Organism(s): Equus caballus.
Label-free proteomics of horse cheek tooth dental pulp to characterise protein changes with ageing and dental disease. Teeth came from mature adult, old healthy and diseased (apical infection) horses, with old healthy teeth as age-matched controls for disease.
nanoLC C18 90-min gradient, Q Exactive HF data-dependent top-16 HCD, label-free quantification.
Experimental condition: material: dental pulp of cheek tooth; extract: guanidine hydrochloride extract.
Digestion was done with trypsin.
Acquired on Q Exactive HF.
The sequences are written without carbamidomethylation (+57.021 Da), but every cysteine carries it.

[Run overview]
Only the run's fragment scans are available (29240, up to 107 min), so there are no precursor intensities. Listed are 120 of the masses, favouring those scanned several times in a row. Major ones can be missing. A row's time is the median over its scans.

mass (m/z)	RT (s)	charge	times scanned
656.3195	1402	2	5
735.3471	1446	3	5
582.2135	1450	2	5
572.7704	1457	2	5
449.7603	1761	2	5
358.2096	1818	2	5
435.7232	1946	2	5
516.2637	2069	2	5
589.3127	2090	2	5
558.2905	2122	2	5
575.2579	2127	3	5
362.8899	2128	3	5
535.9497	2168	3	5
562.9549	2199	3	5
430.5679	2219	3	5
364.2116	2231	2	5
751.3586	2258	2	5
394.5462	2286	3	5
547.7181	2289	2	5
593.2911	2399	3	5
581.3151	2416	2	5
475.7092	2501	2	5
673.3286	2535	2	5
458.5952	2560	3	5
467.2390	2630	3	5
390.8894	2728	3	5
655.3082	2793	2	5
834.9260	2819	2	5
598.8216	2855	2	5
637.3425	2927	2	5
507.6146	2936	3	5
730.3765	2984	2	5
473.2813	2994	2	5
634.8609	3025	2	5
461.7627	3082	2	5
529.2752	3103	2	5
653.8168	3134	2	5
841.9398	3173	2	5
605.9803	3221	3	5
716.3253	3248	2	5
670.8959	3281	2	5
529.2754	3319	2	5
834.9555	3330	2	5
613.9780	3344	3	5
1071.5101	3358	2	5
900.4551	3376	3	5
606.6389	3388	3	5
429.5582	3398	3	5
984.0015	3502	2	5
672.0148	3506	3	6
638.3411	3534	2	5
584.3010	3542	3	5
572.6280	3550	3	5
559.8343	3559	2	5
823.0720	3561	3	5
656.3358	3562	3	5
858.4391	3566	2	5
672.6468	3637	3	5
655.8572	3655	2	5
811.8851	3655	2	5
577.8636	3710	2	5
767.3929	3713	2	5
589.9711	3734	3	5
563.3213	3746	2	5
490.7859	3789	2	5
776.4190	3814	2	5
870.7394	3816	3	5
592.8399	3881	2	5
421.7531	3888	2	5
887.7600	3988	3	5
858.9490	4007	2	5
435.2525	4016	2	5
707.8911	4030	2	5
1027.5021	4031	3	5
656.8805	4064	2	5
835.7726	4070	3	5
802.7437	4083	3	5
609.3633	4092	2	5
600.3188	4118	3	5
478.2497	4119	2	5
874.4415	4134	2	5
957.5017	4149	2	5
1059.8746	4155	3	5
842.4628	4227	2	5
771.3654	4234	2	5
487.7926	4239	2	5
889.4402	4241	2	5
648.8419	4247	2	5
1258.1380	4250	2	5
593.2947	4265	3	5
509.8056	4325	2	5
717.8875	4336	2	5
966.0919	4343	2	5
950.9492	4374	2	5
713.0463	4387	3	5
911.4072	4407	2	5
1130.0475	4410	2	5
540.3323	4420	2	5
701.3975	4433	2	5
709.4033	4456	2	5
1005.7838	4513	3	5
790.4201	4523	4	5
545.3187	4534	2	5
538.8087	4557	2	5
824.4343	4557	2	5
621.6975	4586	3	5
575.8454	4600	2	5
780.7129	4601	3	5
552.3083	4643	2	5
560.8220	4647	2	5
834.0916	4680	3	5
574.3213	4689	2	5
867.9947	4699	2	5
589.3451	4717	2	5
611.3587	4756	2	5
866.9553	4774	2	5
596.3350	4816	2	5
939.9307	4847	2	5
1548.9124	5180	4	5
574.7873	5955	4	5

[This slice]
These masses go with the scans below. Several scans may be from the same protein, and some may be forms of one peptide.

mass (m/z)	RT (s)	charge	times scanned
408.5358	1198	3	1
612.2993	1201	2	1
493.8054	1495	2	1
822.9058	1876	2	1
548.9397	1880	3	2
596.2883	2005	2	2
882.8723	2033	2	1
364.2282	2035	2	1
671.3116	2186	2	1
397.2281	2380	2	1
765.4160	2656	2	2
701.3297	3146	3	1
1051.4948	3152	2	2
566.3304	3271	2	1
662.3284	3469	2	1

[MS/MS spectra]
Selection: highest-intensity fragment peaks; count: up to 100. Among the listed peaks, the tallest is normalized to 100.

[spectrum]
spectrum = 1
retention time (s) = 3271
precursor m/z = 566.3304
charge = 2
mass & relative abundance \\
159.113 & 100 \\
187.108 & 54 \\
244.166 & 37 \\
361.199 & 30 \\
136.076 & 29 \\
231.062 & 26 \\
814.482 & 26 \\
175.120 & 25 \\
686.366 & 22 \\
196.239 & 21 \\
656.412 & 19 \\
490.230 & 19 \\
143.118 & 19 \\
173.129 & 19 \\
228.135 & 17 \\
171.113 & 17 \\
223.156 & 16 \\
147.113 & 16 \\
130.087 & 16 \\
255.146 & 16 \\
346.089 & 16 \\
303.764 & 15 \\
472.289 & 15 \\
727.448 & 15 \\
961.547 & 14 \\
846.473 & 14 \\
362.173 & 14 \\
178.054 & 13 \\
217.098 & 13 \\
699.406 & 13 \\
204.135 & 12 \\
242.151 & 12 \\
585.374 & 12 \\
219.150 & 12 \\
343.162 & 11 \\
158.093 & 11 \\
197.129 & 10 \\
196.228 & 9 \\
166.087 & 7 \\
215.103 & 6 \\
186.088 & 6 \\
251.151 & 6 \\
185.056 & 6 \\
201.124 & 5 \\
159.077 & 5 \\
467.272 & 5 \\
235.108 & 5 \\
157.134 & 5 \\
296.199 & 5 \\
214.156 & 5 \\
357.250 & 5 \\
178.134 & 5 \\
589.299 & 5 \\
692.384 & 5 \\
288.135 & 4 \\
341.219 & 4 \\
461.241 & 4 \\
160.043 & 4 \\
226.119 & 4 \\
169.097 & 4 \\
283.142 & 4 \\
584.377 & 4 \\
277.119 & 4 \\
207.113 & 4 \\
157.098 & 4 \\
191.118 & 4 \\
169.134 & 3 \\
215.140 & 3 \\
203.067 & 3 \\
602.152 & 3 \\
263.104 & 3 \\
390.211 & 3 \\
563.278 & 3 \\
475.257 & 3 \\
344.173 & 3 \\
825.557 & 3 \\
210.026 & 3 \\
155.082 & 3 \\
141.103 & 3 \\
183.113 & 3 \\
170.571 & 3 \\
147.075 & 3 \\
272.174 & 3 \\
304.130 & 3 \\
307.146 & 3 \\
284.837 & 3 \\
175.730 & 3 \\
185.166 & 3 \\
Assigned peaks: y1 = 175.120 | y2 = 272.174 | y4 = 472.289 | y5 = 585.374 | y6 = 656.412 | y7 = 727.448 | y8 = 814.482 | y9 = 961.547 | b2 = 171.113 | y1-NH3 = 158.093 | y2-NH3 = 255.146 | a2 = 143.118
Top candidate: VAFSAALSLPR
Confidence: secure, 99%
From: EMILIN-1 (EMILIN1, A0A9L0SFM0)

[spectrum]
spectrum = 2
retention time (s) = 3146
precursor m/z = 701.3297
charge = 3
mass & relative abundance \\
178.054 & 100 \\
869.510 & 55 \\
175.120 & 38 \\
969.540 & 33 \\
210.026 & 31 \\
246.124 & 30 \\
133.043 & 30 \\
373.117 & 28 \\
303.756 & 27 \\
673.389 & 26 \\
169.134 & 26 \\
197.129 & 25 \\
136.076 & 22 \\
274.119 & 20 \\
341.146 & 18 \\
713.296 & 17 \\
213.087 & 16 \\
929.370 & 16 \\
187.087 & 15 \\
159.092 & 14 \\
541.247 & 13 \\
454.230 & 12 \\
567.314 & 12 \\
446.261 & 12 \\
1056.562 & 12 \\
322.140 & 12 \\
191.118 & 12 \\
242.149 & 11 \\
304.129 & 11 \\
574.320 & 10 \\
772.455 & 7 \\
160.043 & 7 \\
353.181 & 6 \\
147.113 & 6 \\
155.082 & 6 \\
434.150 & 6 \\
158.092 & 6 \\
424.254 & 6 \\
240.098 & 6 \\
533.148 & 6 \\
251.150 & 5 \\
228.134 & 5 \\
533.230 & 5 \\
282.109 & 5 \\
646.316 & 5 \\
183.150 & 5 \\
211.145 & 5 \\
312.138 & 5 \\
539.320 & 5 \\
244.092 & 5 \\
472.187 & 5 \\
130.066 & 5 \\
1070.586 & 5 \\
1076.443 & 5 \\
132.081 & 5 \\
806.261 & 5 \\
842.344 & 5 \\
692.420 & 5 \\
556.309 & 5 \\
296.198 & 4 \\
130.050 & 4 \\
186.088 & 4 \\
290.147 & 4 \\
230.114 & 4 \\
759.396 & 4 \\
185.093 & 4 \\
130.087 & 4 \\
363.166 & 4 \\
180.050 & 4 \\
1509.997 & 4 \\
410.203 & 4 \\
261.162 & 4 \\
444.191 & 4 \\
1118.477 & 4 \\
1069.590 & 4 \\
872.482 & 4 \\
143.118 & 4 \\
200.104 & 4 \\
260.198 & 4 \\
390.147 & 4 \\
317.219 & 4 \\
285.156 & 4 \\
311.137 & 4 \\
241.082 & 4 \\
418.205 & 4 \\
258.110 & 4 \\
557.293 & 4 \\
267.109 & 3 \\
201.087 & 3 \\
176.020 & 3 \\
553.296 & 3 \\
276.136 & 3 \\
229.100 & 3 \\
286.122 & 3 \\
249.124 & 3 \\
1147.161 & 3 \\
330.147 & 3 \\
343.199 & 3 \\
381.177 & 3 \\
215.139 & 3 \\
Assigned peaks: y1 = 147.113 | y2 = 260.198 | y3 = 317.219 | y4 = 446.261 | y5 = 574.320 | y6 = 673.389 | y7 = 772.455 | y8 = 869.510 | y10 = 1069.590 | b2 = 274.119 | b3 = 434.150 | b6 = 806.261 | y1-NH3 = 130.087 | y5-H2O = 556.309 | y5-NH3 = 557.293 | a2 = 246.124 | internal-PVV = 296.198 | internal-CPD = 373.117 | internal-PVVQ = 424.254 | internal-PDCV = 472.187 | internal-CPDC = 533.148 | internal-PVVQE = 553.296 | immonium C(cam) = 133.043 | immonium W = 159.092 | y10 iso1 = 1070.586
Top candidate: SWCPDCVQAEPVVQEGLK
Confidence: secure, 99%
From: Thioredoxin domain-containing protein 17 (TXNDC17, A0A9L0RY71)
Probably co-isolated: LPDQLPMTEFSEGDNHDR, 3+, precursor 700.98. Ions: y1 = 175.120 | b2 = 211.145 | y2 = 290.147 | b4 = 454.230 | y4 = 541.247 | b5 = 567.314 | y6 = 713.296 | y7 = 842.344 | y8 = 929.370 | y9 = 1076.443

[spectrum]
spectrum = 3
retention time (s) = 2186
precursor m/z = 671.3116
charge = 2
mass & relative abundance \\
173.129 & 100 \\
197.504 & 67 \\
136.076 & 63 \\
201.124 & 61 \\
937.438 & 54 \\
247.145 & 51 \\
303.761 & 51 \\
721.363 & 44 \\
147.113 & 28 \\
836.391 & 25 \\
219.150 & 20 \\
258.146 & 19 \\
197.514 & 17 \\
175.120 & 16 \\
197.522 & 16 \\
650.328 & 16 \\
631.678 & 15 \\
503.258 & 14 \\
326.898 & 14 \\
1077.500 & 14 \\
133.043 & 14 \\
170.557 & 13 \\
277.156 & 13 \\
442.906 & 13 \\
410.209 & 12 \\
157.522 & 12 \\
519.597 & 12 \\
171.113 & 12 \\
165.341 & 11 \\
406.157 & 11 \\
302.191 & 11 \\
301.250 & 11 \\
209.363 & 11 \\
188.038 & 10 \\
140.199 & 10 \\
Assigned peaks: y1 = 175.120 | y4 = 503.258 | y5 = 650.328 | y6 = 721.363 | y7 = 836.391 | y8 = 937.438 | b2 = 201.124 | b3 = 258.146 | y10-CH4SO = 1077.500 | a2 = 173.129
Top candidate: SLGM[+15.9949]TDAFEQAR
Confidence: secure, 99%
From: Serpin B6 (SERPINB6, A0A9L0SEM8)

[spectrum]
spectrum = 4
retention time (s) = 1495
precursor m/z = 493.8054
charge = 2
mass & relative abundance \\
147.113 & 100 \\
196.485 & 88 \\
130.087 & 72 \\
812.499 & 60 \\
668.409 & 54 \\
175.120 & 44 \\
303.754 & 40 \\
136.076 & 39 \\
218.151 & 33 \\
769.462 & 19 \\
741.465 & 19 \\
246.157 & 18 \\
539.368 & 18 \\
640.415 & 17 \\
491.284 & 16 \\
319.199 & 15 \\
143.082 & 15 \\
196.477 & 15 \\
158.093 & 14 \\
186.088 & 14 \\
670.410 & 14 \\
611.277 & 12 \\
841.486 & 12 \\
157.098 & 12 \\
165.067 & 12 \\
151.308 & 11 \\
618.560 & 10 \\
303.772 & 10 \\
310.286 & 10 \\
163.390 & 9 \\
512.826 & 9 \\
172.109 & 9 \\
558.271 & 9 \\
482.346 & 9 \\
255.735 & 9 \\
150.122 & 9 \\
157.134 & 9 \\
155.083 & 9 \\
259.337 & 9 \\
Assigned peaks: y1 = 147.113 | y2 = 218.151 | y3 = 319.199 | b4 = 482.346 | b5 = 539.368 | b6 = 668.409 | b7 = 769.462 | y1-NH3 = 130.087 | a6 = 640.415 | a7 = 741.465
Top candidate: RVLLGETAK
Confidence: secure, 99%
From: Ribosomal protein S11 (RPS11, F7DU34)

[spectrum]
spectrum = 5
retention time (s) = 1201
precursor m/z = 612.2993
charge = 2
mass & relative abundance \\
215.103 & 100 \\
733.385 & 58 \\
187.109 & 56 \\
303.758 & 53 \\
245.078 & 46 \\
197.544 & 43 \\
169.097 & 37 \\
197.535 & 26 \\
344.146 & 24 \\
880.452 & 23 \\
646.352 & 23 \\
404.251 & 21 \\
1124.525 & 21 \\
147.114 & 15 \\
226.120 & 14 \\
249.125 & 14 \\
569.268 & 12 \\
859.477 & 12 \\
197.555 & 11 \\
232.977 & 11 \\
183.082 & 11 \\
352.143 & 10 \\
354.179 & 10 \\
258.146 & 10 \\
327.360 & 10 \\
Assigned peaks: y1 = 147.114 | y3 = 404.251 | y6 = 646.352 | y7 = 733.385 | y8 = 880.452 | y10 = 1124.525 | b2 = 215.103 | b3 = 344.146 | y2-H2O = 258.146 | a2 = 187.109 | internal-DE = 245.078
Top candidate: VDEFSGANKEK
Confidence: secure, 99%
From: Thioredoxin (TXN, O97508)

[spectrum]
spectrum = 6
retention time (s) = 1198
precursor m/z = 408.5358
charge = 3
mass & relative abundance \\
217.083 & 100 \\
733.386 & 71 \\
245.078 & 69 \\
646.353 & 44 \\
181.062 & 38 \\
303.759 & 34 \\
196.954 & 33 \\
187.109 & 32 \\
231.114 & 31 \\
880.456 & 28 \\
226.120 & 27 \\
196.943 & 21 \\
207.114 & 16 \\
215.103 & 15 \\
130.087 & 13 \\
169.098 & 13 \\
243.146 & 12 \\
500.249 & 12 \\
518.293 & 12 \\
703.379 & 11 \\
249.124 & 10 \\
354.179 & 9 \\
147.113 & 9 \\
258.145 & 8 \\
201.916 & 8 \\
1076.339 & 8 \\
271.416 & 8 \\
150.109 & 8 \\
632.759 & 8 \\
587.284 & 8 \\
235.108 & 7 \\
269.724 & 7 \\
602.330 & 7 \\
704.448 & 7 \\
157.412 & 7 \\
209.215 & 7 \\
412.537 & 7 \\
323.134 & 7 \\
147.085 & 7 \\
Same neutral mass as scan 5, in a different charge state and at about the same time. The peaks in common include that scan's b2, y1, y6, y7 and y8.
Assigned peaks: y1 = 147.113 | y4 = 518.293 | y6 = 646.353 | y7 = 733.386 | y8 = 880.456 | b2 = 215.103 | y1-NH3 = 130.087 | y2-H2O = 258.145 | a2 = 187.109
Top candidate: VDEFSGANKEK
Confidence: secure, 99%
From: Thioredoxin (TXN, O97508)

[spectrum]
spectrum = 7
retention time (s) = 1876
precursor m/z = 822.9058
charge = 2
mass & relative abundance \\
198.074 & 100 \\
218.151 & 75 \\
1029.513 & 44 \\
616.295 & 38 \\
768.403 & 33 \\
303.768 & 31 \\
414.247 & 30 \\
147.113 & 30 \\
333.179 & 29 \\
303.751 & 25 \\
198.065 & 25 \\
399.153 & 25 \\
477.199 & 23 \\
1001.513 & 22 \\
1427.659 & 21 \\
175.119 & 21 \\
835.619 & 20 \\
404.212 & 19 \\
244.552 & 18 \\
Assigned peaks: y1 = 147.113 | y2 = 218.151 | y3 = 333.179 | y4 = 404.212 | y6 = 616.295 | b4 = 414.247 | b8 = 768.403 | b10 = 1029.513 | b14 = 1427.659 | a10 = 1001.513 | internal-PDAD = 399.153
Top candidate: GTVRPAADFNPDADAK
Confidence: probable, 90%
From: Annexin (ANXA6, F6W787)

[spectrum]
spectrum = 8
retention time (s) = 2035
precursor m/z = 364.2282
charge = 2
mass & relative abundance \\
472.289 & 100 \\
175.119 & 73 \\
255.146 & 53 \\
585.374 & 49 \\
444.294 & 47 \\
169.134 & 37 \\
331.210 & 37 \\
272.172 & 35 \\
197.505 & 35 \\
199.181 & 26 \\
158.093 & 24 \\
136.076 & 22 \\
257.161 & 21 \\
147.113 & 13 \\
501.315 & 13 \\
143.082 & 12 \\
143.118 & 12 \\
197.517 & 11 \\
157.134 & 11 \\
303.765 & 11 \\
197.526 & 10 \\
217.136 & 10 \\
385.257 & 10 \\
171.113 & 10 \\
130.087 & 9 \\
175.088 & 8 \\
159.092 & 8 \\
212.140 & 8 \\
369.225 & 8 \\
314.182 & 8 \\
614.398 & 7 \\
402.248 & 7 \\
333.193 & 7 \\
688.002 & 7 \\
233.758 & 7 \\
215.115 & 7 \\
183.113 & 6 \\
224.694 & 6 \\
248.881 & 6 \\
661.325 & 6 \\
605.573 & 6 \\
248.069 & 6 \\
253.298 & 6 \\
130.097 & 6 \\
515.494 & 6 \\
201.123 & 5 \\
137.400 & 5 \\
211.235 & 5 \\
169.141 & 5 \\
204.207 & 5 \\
Compared with scan 1, the neutral mass is about 404.20 Da lighter. Shared peaks include that scan's y1, y2, y4 and y5.
Assigned peaks: y1 = 175.119 | y2 = 272.172 | y3 = 385.257 | y4 = 472.289 | y5 = 585.374 | b2 = 143.082 | y1-NH3 = 158.093 | y2-NH3 = 255.146 | internal-LS-H2O = 183.113 | internal-LS = 201.123
Top candidate: AALSLPR
Confidence: secure, 98%
From: EMILIN-1 (EMILIN1, A0A9L0SFM0)

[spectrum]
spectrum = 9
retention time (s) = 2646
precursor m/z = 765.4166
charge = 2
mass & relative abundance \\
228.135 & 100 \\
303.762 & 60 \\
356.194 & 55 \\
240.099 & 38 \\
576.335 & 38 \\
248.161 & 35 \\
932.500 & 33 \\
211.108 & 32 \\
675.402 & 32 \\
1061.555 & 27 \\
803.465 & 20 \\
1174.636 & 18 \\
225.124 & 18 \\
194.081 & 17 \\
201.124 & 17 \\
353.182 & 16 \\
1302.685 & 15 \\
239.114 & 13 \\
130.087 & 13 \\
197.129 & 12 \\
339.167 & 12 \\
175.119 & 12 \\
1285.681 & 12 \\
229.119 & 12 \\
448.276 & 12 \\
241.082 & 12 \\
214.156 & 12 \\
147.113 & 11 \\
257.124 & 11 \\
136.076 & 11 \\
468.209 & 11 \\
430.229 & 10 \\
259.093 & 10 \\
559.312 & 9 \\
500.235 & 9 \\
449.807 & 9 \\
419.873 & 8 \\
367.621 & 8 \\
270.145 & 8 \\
Assigned peaks: y1 = 147.113 | y2 = 248.161 | y4 = 448.276 | y5 = 576.335 | y6 = 675.402 | y7 = 803.465 | y8 = 932.500 | y9 = 1061.555 | y10 = 1174.636 | y11 = 1302.685 | b2 = 228.135 | b3 = 356.194 | y1-NH3 = 130.087 | y5-NH3 = 559.312 | y11-NH3 = 1285.681 | b2-NH3 = 211.108 | b3-NH3 = 339.167 | internal-SL = 201.124 | internal-EE-H2O = 241.082 | internal-QQ = 257.124 | internal-EE = 259.093 | internal-QSLT = 430.229 | internal-QLEE = 500.235
Top candidate: VQQLEEQVQSLTK
Confidence: secure, 99%
From: EMILIN-1 (EMILIN1, A0A9L0SFM0)

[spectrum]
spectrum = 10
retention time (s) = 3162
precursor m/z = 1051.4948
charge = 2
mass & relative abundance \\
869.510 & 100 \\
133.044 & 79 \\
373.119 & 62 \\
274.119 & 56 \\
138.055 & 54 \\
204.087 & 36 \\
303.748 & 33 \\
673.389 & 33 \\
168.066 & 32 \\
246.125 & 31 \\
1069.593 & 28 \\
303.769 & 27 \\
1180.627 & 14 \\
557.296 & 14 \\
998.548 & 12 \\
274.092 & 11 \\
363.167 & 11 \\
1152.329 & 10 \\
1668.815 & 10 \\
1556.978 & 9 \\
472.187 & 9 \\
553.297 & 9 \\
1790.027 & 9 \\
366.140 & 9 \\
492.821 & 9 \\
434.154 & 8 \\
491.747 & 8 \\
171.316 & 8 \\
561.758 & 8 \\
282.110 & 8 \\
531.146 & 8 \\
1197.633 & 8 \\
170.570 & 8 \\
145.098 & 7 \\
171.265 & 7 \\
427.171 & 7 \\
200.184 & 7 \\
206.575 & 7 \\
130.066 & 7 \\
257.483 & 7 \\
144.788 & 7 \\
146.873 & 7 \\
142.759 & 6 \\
Same neutral mass as scan 2, at another charge and at about the same time. Shared peaks include scan 2's b2, b3, y6, y8 and y10.
Assigned peaks: y6 = 673.389 | y8 = 869.510 | y9 = 998.548 | y10 = 1069.593 | y11 = 1197.633 | y15 = 1668.815 | b2 = 274.119 | b3 = 434.154 | y5-NH3 = 557.296 | y11-NH3 = 1180.627 | a2 = 246.125 | internal-CPD = 373.119 | internal-PDCV = 472.187 | internal-PVVQE = 553.297 | immonium C(cam) = 133.044
Top candidate: SWCPDCVQAEPVVQEGLK
Confidence: probable, 90%
From: Thioredoxin domain-containing protein 17 (TXNDC17, A0A9L0RY71)

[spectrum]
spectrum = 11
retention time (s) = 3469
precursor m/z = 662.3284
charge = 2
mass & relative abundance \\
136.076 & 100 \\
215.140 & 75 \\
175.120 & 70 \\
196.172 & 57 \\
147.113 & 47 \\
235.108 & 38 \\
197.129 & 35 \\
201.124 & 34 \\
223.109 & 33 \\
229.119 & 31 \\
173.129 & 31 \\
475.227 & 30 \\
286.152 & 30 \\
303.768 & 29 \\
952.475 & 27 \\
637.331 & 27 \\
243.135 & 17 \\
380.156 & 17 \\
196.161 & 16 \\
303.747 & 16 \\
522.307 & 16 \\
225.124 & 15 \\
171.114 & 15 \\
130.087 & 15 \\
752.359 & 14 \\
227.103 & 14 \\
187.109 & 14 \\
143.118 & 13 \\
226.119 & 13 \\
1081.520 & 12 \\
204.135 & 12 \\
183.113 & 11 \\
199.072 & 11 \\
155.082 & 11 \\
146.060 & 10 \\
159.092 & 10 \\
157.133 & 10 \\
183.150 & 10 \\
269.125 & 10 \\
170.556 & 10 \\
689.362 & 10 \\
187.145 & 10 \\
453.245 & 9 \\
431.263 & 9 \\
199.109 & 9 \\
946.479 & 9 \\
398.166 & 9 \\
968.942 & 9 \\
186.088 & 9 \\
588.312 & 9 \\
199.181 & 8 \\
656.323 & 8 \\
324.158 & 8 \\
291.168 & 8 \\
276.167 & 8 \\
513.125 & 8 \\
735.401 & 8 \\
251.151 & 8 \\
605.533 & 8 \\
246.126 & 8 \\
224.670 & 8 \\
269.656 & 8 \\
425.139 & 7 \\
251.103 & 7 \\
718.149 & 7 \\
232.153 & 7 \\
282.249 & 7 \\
Assigned peaks: y1 = 175.120 | y2 = 276.167 | y4 = 522.307 | y5 = 637.331 | y6 = 752.359 | y8 = 952.475 | y9 = 1081.520 | b2 = 243.135 | b2-H2O = 225.124 | a2 = 215.140
Top candidate: ELESLDDVFTR
Confidence: secure, 99%
From: Neudesin (NENF, F7DSF7)

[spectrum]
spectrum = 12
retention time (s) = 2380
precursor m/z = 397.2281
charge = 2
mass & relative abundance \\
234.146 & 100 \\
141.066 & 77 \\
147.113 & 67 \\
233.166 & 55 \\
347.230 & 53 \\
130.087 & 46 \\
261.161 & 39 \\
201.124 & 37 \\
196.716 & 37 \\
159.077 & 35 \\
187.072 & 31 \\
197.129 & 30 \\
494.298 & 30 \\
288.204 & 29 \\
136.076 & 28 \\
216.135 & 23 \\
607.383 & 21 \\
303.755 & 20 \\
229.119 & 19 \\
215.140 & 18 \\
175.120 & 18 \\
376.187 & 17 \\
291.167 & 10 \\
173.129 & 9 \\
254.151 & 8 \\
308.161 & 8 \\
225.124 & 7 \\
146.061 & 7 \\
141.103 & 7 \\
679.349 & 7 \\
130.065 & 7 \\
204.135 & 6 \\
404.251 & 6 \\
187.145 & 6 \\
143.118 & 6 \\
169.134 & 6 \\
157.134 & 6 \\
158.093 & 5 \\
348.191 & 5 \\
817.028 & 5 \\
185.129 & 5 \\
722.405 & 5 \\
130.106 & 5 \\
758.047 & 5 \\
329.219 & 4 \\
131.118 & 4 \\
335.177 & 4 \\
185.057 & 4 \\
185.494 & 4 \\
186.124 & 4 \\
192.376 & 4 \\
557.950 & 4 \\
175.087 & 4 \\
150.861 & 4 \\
Assigned peaks: y1 = 147.113 | y2 = 234.146 | y3 = 347.230 | y4 = 494.298 | y5 = 607.383 | y6 = 722.405 | b2 = 187.072 | y1-NH3 = 130.087 | y2-H2O = 216.135 | y3-H2O = 329.219 | a2 = 159.077 | internal-LS-CO = 173.129 | internal-LS = 201.124 | internal-DL = 229.119 | internal-LF-CO = 233.166 | internal-LF = 261.161 | internal-FLS = 348.191 | internal-DLF = 376.187
Top candidate: ADLFLSK
Confidence: uncertain, 50%
Alternative assignments: ADIFLSK, uncertain, 50%
These differ only by I and L, which have the same mass.
From: Serpin B6 (SERPINB6, A0A9L0SEM8)

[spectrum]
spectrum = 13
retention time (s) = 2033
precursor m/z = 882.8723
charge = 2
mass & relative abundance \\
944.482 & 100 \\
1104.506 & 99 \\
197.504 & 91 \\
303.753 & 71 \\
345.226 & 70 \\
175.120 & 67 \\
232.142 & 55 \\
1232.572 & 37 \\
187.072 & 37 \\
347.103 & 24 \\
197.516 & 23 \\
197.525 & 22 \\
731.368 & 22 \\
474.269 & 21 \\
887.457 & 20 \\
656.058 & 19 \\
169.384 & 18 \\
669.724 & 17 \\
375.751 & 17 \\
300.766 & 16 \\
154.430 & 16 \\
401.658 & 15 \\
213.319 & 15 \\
Assigned peaks: y1 = 175.120 | y2 = 232.142 | y3 = 345.226 | y4 = 474.269 | y6 = 731.368 | y8 = 887.457 | y9 = 944.482 | y10 = 1104.506 | y12 = 1232.572 | b2 = 187.072 | internal-EGC = 347.103
Top candidate: GEEGCGACGGVQEELGR
Confidence: secure, 99%
From: EMILIN-1 (EMILIN1, A0A9L0SFM0)

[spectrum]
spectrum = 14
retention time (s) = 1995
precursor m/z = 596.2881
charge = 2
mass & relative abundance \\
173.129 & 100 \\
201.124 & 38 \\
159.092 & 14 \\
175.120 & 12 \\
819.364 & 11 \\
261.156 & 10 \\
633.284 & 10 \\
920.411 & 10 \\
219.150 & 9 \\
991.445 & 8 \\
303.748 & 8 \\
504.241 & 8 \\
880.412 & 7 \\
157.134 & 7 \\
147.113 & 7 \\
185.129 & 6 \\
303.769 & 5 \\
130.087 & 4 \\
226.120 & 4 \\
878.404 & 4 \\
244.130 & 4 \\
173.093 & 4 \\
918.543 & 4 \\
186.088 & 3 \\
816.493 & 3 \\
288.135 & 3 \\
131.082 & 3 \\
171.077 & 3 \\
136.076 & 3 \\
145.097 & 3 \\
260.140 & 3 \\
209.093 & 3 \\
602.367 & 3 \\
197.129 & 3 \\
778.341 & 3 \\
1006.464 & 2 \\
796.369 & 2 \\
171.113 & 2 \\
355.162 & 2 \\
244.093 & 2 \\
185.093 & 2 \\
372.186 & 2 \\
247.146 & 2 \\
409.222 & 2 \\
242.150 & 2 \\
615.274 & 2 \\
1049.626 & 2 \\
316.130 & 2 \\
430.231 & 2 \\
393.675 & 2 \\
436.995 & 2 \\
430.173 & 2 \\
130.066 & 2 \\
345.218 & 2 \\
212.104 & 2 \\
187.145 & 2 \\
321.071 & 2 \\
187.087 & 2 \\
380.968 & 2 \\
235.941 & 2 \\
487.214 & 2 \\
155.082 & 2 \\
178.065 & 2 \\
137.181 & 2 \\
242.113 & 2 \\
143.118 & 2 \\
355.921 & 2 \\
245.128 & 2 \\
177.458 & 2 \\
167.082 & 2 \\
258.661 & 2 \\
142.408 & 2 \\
Assigned peaks: y1 = 147.113 | y2 = 261.156 | y4 = 504.241 | y5 = 633.284 | y6 = 819.364 | y7 = 920.411 | y8 = 991.445 | b2 = 201.124 | y1-NH3 = 130.087 | y2-NH3 = 244.130 | y3-H2O = 372.186 | y4-NH3 = 487.214 | y5-H2O = 615.274 | a2 = 173.129 | internal-AT-CO = 145.097 | internal-AT-H2O = 155.082 | internal-LA-CO = 157.134 | internal-AT = 173.093 | internal-LA = 185.129 | internal-EN = 244.093 | internal-TW-CO = 260.140 | internal-TW = 288.135 | internal-WE = 316.130 | internal-WEN = 430.173 | immonium W = 159.092
Top candidate: SLATWENENK
Confidence: secure, 99%
From: Cellular retinoic acid binding protein 1 (CRABP1, A0A3Q2H507)

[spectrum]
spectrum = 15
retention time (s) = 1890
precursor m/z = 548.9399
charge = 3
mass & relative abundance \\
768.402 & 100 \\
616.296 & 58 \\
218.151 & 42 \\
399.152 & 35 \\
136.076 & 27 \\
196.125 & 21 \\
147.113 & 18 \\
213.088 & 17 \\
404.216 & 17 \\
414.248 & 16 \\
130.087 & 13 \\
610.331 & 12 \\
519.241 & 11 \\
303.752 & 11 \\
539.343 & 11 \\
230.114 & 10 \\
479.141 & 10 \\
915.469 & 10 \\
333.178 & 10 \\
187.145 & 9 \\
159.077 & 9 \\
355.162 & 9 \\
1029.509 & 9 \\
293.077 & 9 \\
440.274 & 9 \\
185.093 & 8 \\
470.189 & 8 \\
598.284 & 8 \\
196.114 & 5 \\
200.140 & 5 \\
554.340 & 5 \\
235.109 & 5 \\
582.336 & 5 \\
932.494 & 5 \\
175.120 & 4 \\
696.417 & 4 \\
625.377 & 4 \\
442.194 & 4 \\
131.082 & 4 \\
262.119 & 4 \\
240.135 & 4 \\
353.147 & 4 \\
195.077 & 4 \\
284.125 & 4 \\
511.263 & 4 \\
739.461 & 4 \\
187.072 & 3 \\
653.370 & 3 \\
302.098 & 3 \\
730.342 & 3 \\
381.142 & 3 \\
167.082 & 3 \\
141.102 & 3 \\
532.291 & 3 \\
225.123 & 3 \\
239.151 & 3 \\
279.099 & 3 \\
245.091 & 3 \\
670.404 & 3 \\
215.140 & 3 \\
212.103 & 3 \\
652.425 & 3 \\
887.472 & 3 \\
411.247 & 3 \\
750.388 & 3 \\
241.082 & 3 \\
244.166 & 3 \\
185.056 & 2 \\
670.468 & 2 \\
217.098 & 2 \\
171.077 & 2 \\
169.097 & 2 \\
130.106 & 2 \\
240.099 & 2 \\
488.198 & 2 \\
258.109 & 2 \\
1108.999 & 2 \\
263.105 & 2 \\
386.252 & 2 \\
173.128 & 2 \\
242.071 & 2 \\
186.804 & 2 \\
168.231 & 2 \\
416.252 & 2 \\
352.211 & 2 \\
The same neutral mass as scan 7, in a different charge state and at about the same time. Recurring here: that scan's b4, b8, b10, y1, y2, y3, y4 and y6.
Assigned peaks: y1 = 147.113 | y2 = 218.151 | y3 = 333.178 | y4 = 404.216 | y5 = 519.241 | y6 = 616.296 | y7 = 730.342 | b2 = 159.077 | b4 = 414.248 | b6 = 582.336 | b7 = 653.370 | b8 = 768.402 | b9 = 915.469 | b10 = 1029.509 | y1-NH3 = 130.087 | y2-H2O = 200.140 | y6-H2O = 598.284 | b3-H2O = 240.135 | b8-H2O = 750.388 | a2 = 131.082 | a4 = 386.252 | a6 = 554.340 | a7 = 625.377 | a9 = 887.472 | internal-PA-CO = 141.102 | internal-PA = 169.097 | internal-PD-CO = 185.093 | internal-AD = 187.072 | internal-NP = 212.103 | internal-PD = 213.088 | internal-DF-CO = 235.109 | internal-AAD = 258.109 | internal-FN = 262.119 | internal-DF = 263.105 | internal-PDA = 284.125 | internal-DAD = 302.098 | internal-PAAD = 355.162 | internal-PDAD = 399.152 | internal-PDADA = 470.189
Top candidate: GTVRPAADFNPDADAK
Confidence: secure, 99%
From: Annexin (ANXA6, F6W787)

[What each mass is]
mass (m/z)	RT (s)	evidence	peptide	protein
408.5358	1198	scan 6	VDEFSGANKEK	TXN
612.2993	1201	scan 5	VDEFSGANKEK	TXN
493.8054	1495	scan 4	RVLLGETAK	RPS11
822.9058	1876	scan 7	GTVRPAADFNPDADAK	ANXA6
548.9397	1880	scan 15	GTVRPAADFNPDADAK	ANXA6
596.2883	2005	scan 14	SLATWENENK	CRABP1
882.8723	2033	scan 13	GEEGCGACGGVQEELGR	EMILIN1
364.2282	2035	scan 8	AALSLPR	EMILIN1
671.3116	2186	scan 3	SLGM[+15.9949]TDAFEQAR	SERPINB6
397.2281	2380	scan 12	ADLFLSK (I or L uncertain)	SERPINB6
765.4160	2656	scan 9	VQQLEEQVQSLTK	EMILIN1
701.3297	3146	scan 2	SWCPDCVQAEPVVQEGLK	TXNDC17
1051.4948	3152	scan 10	SWCPDCVQAEPVVQEGLK	TXNDC17
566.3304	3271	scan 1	VAFSAALSLPR	EMILIN1
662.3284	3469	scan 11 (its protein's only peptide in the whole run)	ELESLDDVFTR	NENF (rests on one peptide)

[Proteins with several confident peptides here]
- Scans 1, 8, 9 and 13: 4 peptides of EMILIN-1 (EMILIN1, A0A9L0SFM0). These scans cover residues 186-198, 584-600 and 883-893 of its 1028 residues.
- Scans 3 and 12: 2 peptides of Serpin B6 (SERPINB6, A0A9L0SEM8). These scans cover residues 397-408 and 418-424 of its 486 residues.